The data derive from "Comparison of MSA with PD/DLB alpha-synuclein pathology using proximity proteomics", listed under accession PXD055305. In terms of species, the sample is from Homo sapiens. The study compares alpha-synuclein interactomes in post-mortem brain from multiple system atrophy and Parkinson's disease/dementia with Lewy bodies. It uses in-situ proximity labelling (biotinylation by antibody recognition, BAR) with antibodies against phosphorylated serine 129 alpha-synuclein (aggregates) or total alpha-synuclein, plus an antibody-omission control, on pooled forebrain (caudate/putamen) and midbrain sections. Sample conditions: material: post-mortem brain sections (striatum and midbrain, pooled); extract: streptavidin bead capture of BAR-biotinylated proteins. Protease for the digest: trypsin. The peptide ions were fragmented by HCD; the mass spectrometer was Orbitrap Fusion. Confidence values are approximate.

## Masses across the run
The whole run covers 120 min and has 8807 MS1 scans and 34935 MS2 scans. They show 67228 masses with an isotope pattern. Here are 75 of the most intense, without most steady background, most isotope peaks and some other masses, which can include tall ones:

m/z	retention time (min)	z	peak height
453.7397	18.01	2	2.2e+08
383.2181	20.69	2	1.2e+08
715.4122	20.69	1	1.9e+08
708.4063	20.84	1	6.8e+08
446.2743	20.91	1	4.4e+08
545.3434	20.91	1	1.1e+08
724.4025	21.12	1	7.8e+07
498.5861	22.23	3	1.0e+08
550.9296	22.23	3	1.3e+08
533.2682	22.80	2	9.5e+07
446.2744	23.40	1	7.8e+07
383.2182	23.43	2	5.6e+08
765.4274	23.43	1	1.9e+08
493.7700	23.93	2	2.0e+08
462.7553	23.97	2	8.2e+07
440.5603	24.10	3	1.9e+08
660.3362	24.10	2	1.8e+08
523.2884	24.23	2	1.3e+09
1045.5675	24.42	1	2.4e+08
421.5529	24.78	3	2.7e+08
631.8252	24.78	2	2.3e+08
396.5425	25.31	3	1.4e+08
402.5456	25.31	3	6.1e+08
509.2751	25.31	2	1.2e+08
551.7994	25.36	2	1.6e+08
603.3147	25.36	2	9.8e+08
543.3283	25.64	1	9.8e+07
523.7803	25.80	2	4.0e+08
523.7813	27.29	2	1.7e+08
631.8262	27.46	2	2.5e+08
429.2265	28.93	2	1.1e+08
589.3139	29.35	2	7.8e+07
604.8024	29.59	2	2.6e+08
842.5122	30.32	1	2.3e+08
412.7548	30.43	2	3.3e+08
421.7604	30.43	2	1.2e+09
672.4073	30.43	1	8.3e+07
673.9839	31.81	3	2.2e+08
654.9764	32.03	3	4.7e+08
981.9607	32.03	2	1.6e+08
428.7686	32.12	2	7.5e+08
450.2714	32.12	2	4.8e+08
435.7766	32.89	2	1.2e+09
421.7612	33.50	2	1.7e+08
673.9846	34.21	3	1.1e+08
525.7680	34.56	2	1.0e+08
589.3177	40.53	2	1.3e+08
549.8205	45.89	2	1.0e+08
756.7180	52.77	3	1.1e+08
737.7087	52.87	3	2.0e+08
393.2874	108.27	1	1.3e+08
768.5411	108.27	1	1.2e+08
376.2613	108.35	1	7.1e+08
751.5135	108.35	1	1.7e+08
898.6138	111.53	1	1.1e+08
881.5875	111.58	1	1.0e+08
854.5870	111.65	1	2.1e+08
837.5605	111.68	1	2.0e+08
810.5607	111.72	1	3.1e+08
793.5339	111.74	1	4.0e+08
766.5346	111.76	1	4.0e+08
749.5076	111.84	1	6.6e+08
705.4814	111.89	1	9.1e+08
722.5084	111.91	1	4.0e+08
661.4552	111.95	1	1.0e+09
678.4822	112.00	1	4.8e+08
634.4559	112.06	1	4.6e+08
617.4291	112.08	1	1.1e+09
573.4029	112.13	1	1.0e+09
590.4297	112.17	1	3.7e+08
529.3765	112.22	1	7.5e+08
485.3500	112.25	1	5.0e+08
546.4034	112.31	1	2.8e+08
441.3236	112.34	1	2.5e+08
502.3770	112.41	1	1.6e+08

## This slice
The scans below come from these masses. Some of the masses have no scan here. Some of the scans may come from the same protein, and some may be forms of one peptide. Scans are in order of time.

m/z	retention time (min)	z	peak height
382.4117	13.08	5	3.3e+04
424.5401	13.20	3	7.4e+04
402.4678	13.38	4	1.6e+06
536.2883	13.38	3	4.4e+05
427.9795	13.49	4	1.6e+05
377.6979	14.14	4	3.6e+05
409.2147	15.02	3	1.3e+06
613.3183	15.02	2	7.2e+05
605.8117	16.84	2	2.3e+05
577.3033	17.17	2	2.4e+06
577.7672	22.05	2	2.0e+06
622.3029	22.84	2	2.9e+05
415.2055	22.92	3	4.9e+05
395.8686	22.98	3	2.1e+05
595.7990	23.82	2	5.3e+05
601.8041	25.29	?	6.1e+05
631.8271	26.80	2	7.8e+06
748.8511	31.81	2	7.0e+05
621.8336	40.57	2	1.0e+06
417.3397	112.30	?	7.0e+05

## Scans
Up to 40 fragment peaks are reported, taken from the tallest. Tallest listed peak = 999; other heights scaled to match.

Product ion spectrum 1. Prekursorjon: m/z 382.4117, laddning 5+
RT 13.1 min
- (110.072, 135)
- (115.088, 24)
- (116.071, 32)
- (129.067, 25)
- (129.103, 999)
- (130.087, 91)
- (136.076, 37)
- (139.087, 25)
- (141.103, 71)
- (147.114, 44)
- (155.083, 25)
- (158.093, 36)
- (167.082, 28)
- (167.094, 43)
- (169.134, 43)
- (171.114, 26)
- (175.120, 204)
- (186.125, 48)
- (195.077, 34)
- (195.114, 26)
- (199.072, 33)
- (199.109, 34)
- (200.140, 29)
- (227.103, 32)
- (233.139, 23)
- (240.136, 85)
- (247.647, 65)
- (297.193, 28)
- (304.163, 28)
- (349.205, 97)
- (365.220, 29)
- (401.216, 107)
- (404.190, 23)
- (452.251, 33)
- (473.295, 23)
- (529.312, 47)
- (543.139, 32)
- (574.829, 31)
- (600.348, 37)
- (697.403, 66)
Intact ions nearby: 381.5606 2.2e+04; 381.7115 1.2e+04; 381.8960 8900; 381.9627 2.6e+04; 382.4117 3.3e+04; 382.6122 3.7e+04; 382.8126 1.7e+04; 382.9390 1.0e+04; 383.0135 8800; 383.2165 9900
Peptide candidates:
1. AKESSEKPPEKPAKPER, probability 0.99
From: Microtubule-associated protein 1A (MAP1A, P78559)
Annotation: y(1)-NH3 (158.093), y(1) (175.120), b(2) (200.140), y(6)+++ (233.139), KPA internal (297.193), y(2) (304.163), y(6)++ (349.205), y(3) (401.216), EKPP internal (452.251), y(4) (529.312), y(10)++ (574.829), y(5) (600.348), y(6) (697.403)

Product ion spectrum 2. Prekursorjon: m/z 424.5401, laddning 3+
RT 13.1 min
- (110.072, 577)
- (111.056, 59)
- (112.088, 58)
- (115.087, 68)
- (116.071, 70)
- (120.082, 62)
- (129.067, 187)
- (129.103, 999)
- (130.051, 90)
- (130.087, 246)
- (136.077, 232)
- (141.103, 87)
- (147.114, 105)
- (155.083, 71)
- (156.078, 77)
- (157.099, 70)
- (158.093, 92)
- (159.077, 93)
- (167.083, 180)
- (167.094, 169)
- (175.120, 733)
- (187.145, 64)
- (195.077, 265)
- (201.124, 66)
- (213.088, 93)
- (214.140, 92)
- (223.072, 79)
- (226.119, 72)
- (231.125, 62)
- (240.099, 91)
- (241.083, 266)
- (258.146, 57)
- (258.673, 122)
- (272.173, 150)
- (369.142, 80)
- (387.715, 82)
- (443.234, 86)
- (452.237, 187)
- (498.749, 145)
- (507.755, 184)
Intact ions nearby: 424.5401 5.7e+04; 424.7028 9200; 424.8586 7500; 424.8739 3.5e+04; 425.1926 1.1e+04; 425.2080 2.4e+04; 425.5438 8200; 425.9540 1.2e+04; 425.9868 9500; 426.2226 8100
Peptide candidates:
1. [Gln->pyro-Glu]-QEQEEEGRKR, probability 0.99
From: Cytosolic acyl coenzyme A thioester hydrolase (ACOT7, O00154)
Annotation: imm R-NH3 (112.088), y(1)-NH3 (158.093), y(1) (175.120), a(2) (213.088), b(2)-H2O (223.072), b(2) (241.083), y(4)++ (258.673), b(3) (369.142), y(6)++ (387.715), y(7)-H2O++ (443.234), y(7)++ (452.237), y(8)-NH3++ (507.755)

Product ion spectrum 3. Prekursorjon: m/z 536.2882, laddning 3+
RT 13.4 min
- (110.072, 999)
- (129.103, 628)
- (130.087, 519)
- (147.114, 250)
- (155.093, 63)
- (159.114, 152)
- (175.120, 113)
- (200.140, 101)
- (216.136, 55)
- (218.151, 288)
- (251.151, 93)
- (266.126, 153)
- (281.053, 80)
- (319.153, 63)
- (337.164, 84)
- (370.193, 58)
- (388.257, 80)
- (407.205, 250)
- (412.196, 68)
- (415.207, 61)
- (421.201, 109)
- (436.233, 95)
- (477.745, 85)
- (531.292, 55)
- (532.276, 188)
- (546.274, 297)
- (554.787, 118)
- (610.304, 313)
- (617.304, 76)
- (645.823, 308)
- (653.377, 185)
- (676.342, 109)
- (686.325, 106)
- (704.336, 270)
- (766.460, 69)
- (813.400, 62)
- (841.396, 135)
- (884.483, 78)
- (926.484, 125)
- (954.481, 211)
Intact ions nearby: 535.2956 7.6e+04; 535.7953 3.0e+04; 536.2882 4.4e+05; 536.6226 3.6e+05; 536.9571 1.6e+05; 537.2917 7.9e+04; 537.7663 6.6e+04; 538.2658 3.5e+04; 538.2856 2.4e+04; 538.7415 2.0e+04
Peptide candidates:
1. RGSNTTSHLHQAVAK, probability 0.99
From: Cytochrome b-c1 complex subunit 2, mitochondrial (UQCRC2, P22695)
Annotation: imm H (110.072), y(1)-H2O (129.103), y(1)-NH3 (130.087), y(1) (147.114), y(3)++ (159.114), y(2)-H2O (200.140), y(2) (218.151), HL internal (251.151), HQ internal (266.126), HQA internal (337.164), y(4) (388.257), b(8)-H2O++ (412.196), b(4) (415.207), b(8)++ (421.201), y(12)+++ (436.233), b(9)++ (477.745), b(10)++ (546.274), b(11)++ (610.304), b(6) (617.304), b(12)++ (645.823), y(6) (653.377), a(7) (676.342), b(7)-H2O (686.325), b(7) (704.336), y(7) (766.460), a(8) (813.400), b(8) (841.396), a(9) (926.484), b(9) (954.481)

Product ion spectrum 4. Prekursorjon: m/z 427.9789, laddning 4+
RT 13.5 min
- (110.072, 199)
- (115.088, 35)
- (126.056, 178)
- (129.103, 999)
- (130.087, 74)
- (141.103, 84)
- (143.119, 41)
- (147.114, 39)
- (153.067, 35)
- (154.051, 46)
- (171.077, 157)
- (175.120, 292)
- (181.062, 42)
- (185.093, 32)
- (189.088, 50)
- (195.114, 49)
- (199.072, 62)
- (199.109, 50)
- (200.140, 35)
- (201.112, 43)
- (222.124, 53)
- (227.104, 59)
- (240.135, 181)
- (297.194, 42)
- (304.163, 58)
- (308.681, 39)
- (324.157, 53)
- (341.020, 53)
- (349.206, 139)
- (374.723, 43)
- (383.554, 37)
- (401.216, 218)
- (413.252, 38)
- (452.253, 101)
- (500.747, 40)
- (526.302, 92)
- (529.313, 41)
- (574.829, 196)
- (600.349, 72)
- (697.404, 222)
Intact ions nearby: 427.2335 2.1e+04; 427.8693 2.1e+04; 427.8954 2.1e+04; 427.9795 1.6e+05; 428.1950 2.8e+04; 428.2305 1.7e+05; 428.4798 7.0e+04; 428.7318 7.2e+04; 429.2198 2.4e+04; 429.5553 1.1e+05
Compared with scan 1, this peptide measures about 199.14 Da lighter. Shared peaks include scan 1's y(1), y(2), y(3), y(4), y(5), y(6), y(6)++ and y(10)++.
Peptide candidates:
1. ESSEKPPEKPAKPER, probability 0.99
From: Microtubule-associated protein 1A (MAP1A, P78559)
Annotation: y(1) (175.120), a(2) (189.088), b(2)-H2O (199.072), y(3)++ (201.112), KPA internal (297.194), y(2) (304.163), PPE internal (324.157), y(6)++ (349.206), y(10)+++ (383.554), y(3) (401.216), y(7)++ (413.252), EKPP internal (452.253), y(9)++ (526.302), y(4) (529.313), y(10)++ (574.829), y(5) (600.349), y(6) (697.404)

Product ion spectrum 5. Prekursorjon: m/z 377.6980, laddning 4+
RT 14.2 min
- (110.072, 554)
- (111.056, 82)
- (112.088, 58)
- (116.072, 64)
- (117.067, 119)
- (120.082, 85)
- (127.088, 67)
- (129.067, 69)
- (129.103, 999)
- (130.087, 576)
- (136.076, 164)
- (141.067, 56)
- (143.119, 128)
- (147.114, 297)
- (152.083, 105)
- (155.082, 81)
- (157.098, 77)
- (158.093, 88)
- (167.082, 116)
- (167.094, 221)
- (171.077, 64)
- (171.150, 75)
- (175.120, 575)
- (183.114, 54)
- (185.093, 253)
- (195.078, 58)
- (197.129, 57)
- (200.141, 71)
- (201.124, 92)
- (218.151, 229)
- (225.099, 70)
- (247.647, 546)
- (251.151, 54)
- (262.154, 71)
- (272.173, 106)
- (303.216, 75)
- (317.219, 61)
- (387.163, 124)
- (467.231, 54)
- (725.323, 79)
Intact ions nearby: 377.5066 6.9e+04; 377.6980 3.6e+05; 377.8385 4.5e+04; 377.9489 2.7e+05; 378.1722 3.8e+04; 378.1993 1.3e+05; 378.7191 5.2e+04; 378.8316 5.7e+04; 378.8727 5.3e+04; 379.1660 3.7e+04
Peptide candidates:
1. [Carbamidomethyl]-GSNTTSHLHQAVAK, probability 0.15
2. GSNTTSHLH[Carbamidomethyl]QAVAK, probability 0.10
3. GSNTTSH[Carbamidomethyl]LHQAVAK, probability 0.10
From: Cytochrome b-c1 complex subunit 2, mitochondrial (UQCRC2, P22695), if the peptide is right
Annotation for the first candidate: imm H (110.072), y(1)-H2O (129.103), y(1)-NH3 (130.087), y(1) (147.114), y(2)-H2O (200.141), y(2)-NH3 (201.124), y(2) (218.151), y(3) (317.219)

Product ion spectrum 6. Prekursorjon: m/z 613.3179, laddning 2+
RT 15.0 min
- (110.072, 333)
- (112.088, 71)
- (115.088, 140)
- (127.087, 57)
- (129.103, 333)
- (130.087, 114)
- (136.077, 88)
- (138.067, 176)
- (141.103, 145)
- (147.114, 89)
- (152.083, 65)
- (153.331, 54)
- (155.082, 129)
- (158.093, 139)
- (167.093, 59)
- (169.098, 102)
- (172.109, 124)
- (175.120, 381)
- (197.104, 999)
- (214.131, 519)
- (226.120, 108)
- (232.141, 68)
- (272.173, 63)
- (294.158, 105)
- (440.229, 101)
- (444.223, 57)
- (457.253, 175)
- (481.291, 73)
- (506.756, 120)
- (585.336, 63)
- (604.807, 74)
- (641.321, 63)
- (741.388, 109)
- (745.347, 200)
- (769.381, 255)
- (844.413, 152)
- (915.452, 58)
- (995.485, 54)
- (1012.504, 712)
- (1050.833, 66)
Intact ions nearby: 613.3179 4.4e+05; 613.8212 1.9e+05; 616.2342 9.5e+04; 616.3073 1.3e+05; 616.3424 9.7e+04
Peptide candidates:
1. GRPAVC[Carbamidomethyl]QPQGR, probability 0.99
From: Keratinocyte proline-rich protein (KPRP, Q5T749) (or a close relative), a common contaminant
Annotation: imm R-NH3 (112.088), PA-CO internal (141.103), y(1)-NH3 (158.093), PA internal (169.098), y(1) (175.120), b(2)-NH3 (197.104), b(2) (214.131), QP internal (226.120), y(2) (232.141), b(3)-NH3 (294.158), y(4)-NH3 (440.229), y(4) (457.253), b(5) (481.291), y(9)++ (506.756), precursor-NH3++ (604.807), b(6) (641.321), a(7) (741.388), y(6) (745.347), b(7) (769.381), y(7) (844.413), y(8) (915.452), y(9)-NH3 (995.485), y(9) (1012.504)

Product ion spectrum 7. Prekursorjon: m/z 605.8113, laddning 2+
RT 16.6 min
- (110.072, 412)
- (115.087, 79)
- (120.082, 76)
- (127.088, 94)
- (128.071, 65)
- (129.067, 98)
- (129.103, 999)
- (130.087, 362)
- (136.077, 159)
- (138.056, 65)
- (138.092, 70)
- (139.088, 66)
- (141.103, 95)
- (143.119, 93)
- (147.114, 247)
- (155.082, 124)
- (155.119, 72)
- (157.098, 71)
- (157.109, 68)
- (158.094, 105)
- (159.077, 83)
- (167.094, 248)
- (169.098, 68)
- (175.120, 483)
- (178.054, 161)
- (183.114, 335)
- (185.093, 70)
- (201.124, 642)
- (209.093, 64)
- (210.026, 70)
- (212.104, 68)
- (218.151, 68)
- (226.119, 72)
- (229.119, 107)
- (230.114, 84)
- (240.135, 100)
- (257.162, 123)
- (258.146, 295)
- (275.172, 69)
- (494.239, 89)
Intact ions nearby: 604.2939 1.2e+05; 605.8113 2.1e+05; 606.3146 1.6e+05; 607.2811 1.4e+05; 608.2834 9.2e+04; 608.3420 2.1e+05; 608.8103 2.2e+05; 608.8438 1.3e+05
Peptide candidates:
1. EVVEAHVD[Carbamidomethyl]QK, probability 0.10
2. EVVE[Carbamidomethyl]AHVDQK, probability 0.05
3. EVVEAH[Carbamidomethyl]VDQK, probability 0.05
From: Glutamine amidotransferase-like class 1 domain-containing protein 3, mitochondrial (GATD3, P0DPI2), if the peptide is right
Annotation for the first candidate: imm H (110.072), y(1)-H2O (129.103), y(1)-NH3 (130.087), y(1) (147.114), a(2) (201.124), b(2) (229.119), y(2)-H2O (257.162), y(2)-NH3 (258.146), y(2) (275.172)

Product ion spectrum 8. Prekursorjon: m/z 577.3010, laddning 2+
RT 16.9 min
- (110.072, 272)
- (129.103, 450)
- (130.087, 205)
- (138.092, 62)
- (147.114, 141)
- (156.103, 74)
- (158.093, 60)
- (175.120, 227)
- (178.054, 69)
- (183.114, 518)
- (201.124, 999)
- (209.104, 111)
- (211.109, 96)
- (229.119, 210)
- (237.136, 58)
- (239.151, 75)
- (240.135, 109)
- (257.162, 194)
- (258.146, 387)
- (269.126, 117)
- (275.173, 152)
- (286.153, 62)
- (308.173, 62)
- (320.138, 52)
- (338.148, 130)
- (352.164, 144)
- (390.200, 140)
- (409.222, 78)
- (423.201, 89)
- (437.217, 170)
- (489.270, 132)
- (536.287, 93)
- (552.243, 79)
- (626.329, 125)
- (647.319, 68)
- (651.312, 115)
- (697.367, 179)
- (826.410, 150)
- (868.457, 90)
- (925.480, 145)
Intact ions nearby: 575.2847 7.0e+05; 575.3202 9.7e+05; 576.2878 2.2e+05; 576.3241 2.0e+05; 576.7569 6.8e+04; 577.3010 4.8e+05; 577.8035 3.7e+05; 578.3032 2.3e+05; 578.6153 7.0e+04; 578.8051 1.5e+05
Peptide candidates:
1. EVVEAHVDQK, probability 0.99
From: Glutamine amidotransferase-like class 1 domain-containing protein 3, mitochondrial (GATD3, P0DPI2)
Annotation: imm H (110.072), y(1)-H2O (129.103), y(1)-NH3 (130.087), y(1) (147.114), a(2) (201.124), AH internal (209.104), b(2)-H2O (211.109), b(2) (229.119), HV internal (237.136), y(2)-H2O (257.162), y(2)-NH3 (258.146), y(2) (275.173), AHV internal (308.173), EAH-H2O internal (320.138), EAH internal (338.148), HVD internal (352.164), y(3) (390.200), AHVD internal (423.201), VEAH internal (437.217), y(4) (489.270), y(5) (626.329), b(6)-H2O (647.319), y(6) (697.367), y(7) (826.410), y(8) (925.480)

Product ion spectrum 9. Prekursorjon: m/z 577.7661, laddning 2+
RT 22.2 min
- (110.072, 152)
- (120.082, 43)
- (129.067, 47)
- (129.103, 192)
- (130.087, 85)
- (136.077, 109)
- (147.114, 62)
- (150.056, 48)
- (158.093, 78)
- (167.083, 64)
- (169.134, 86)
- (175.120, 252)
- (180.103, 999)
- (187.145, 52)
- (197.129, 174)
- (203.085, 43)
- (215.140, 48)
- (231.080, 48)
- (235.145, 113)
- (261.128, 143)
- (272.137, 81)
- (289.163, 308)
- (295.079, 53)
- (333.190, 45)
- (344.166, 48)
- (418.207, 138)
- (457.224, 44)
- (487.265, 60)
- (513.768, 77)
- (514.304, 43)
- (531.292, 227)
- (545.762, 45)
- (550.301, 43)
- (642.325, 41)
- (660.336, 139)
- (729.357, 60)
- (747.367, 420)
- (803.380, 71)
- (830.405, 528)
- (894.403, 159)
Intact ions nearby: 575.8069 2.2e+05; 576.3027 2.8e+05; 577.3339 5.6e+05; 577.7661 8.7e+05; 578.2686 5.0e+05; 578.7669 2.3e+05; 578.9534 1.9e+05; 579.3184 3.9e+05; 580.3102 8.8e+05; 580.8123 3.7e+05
Peptide candidates:
1. LM[Oxidation]M[Oxidation]SELENR, probability 0.99
From: Adenylate kinase 4, mitochondrial (AK4, P27144)
Annotation: y(1)-NH3 (158.093), y(1) (175.120), b(2)-CH4SO (197.129), b(2) (261.128), y(2)-NH3 (272.137), y(2) (289.163), b(3)-CH4SO (344.166), y(3) (418.207), y(4) (531.292), precursor-CH4SO++ (545.762), y(5)-H2O (642.325), y(5) (660.336), y(6)-H2O (729.357), y(6) (747.367), y(7)-CH4SO (830.405), y(7) (894.403)

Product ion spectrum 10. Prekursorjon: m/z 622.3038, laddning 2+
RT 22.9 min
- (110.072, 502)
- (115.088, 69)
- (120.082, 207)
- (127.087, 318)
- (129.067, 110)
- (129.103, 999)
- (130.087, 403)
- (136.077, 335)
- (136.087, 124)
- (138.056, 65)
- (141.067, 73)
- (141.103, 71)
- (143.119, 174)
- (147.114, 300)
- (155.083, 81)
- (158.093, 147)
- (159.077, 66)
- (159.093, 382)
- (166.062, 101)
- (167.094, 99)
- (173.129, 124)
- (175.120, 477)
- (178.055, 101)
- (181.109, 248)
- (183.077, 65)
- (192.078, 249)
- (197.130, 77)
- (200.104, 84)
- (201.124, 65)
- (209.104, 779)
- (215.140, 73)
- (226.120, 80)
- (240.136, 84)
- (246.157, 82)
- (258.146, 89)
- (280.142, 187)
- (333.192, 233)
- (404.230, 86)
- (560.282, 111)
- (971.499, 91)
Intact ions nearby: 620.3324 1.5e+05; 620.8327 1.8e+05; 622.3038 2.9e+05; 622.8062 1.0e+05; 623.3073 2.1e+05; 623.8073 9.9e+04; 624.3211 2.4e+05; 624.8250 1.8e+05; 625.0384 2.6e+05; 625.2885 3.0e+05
Peptide candidates:
1. AHAM[Oxidation]AQVDAWK, probability 0.99
From: Acyl-coenzyme A thioesterase 1 (ACOT1, Q86TX2) (or a close relative)
Annotation: imm H (110.072), y(1)-H2O (129.103), y(1)-NH3 (130.087), y(1) (147.114), imm W (159.093), a(2) (181.109), b(2) (209.104), b(3) (280.142), y(2) (333.192), y(3) (404.230), y(9)-CH4SO (971.499)

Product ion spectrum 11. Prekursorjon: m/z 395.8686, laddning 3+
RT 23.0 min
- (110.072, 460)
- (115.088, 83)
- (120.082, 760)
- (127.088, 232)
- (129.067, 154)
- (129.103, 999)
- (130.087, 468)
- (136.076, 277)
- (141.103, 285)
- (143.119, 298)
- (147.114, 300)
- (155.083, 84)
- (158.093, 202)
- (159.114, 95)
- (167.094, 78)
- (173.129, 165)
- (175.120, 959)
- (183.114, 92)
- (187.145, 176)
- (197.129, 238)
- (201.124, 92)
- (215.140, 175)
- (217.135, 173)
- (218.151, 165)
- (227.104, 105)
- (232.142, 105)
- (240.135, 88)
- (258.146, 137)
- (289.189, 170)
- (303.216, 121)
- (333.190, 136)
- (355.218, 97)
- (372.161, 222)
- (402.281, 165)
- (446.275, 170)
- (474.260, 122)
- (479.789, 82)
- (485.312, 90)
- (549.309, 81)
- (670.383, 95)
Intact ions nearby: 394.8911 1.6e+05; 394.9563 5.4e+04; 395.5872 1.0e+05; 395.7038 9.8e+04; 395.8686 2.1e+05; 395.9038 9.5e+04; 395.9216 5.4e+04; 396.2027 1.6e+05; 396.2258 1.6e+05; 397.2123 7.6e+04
Peptide candidates: not identified

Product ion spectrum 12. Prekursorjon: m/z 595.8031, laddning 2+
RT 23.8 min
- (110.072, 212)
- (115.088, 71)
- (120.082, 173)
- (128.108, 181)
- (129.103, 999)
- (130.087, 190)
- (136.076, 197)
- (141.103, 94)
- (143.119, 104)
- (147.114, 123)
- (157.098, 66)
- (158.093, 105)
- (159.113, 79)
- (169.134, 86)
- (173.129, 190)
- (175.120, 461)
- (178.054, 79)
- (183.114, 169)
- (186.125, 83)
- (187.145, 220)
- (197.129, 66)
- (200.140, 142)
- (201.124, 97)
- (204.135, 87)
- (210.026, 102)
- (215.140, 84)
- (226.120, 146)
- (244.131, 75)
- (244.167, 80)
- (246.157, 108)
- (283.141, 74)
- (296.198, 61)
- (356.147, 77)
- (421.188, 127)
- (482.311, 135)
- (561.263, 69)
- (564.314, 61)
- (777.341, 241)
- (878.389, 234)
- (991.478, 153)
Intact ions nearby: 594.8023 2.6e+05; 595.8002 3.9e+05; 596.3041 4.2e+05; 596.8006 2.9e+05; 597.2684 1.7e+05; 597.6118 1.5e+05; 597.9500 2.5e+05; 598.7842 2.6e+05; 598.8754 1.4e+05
Peptide candidates:
1. VGSVLQE[Carbamidomethyl]GC[Carbamidomethyl]GK, probability 0.35
From: Succinate dehydrogenase [ubiquinone] flavoprotein subunit, mitochondrial (SDHA, P31040), if the peptide is right
Annotation: a(2) (129.103), y(1)-NH3 (130.087), y(1) (147.114), b(2) (157.098), y(2)-H2O (186.125), y(2) (204.135), b(3)-H2O (226.120), b(3) (244.131), y(4) (421.188)

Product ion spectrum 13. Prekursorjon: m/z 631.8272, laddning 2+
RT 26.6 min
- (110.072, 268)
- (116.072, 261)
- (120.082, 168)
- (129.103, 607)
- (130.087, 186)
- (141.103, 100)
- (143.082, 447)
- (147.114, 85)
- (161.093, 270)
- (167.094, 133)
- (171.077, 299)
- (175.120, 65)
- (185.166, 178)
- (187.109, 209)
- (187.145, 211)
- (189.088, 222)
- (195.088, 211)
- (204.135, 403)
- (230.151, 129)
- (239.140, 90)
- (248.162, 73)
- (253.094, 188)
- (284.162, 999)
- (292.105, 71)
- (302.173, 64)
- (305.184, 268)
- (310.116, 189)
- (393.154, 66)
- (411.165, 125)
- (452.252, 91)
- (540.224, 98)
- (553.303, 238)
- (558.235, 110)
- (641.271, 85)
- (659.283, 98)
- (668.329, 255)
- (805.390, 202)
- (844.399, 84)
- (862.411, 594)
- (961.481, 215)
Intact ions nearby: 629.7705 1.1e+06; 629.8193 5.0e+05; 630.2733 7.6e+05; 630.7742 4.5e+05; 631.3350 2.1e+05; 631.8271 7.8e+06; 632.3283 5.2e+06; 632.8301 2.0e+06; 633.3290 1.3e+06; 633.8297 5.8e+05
Peptide candidates: unassigned

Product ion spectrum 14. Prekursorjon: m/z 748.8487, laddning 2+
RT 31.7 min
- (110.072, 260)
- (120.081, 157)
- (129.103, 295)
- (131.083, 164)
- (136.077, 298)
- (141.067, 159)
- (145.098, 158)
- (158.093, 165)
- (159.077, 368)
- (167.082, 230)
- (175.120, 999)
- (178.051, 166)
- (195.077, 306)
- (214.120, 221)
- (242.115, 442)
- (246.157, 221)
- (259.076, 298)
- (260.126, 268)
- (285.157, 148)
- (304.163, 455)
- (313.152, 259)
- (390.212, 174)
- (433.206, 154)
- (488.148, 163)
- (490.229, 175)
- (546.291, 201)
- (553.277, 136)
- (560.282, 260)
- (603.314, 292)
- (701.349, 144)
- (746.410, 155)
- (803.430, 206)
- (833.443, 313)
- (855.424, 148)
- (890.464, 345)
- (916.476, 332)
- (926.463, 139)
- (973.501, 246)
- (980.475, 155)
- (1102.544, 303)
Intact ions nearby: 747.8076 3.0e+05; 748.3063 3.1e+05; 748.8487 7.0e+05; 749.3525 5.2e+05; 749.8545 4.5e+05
Peptide candidates:
1. TGTAE[Carbamidomethyl]M[Oxidation]SSILEER, probability 0.40
From: ATP synthase F(1) complex subunit alpha, mitochondrial (ATP5F1A, P25705), if the peptide is right
Annotation: a(2) (131.083), b(2)-H2O (141.067), y(1)-NH3 (158.093), b(2) (159.077), y(1) (175.120), b(3)-H2O (242.115), b(3) (260.126), y(2) (304.163), b(4)-H2O (313.152), y(3) (433.206), y(4) (546.291), y(6) (746.410), y(7) (833.443), y(8)-CH4SO (916.476), y(8) (980.475), y(9)-CH4SO (1102.544)

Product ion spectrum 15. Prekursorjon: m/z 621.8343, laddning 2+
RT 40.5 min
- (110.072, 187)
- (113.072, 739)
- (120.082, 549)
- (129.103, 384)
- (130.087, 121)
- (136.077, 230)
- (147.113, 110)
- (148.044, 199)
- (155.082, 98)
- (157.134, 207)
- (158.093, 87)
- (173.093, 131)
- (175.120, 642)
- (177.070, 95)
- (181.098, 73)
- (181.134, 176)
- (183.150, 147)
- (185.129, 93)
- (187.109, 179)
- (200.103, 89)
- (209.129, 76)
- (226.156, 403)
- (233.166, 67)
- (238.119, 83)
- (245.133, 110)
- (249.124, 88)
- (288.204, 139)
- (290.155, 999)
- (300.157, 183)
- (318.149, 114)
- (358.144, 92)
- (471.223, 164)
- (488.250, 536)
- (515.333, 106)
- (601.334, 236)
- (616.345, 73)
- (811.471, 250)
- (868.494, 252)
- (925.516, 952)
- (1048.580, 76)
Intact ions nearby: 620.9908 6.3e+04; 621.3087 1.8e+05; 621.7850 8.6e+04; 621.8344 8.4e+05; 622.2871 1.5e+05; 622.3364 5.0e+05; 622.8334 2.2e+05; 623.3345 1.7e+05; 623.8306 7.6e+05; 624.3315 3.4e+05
Peptide candidates:
1. [Carbamidomethyl]-M[Oxidation]IGGPILPSER, probability 0.45
From: Alpha-aminoadipic semialdehyde dehydrogenase (ALDH7A1, P49419), if the peptide is right
Annotation: GP internal (155.082), y(1)-NH3 (158.093), y(1) (175.120), a(1) (177.070), a(2) (290.155), b(2) (318.149), y(4)-NH3 (471.223), y(4) (488.250), y(5) (601.334), y(7) (811.471), y(8) (868.494), y(9) (925.516)

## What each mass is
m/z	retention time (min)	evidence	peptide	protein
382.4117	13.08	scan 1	AKESSEKPPEKPAKPER	MAP1A
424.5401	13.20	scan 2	[Gln->pyro-Glu]-QEQEEEGRKR	ACOT7
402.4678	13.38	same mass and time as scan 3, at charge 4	RGSNTTSHLHQAVAK	UQCRC2
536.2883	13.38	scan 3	RGSNTTSHLHQAVAK	UQCRC2
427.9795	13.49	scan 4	ESSEKPPEKPAKPER	MAP1A
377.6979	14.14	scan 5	[Carbamidomethyl]-GSNTTSHLHQAVAK (only a guess)	UQCRC2, if the peptide is right
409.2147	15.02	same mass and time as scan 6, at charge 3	GRPAVC[Carbamidomethyl]QPQGR	KPRP (or a close relative), a contaminant
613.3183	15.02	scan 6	GRPAVC[Carbamidomethyl]QPQGR	KPRP (or a close relative), a contaminant
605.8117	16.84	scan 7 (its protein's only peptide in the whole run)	EVVEAHVD[Carbamidomethyl]QK (only a guess)	GATD3, if the peptide is right (rests on one peptide)
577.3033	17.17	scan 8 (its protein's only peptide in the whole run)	EVVEAHVDQK	GATD3 (rests on one peptide)
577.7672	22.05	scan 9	LM[Oxidation]M[Oxidation]SELENR	AK4
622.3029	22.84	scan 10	AHAM[Oxidation]AQVDAWK	ACOT1 (or a close relative)
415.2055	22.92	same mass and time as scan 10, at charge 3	AHAM[Oxidation]AQVDAWK	ACOT1 (or a close relative)
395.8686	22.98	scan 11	no label	-
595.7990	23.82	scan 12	VGSVLQE[Carbamidomethyl]GC[Carbamidomethyl]GK (only a guess)	SDHA, if the peptide is right
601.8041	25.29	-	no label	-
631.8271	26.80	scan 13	no label	-
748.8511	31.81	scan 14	TGTAE[Carbamidomethyl]M[Oxidation]SSILEER (only a guess)	ATP5F1A, if the peptide is right
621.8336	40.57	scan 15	[Carbamidomethyl]-M[Oxidation]IGGPILPSER (only a guess)	ALDH7A1, if the peptide is right
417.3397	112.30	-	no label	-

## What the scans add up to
- Scans 1 and 4: 2 peptides of Microtubule-associated protein 1A (MAP1A, P78559). These scans cover residues 363-379 of its 2803 residues.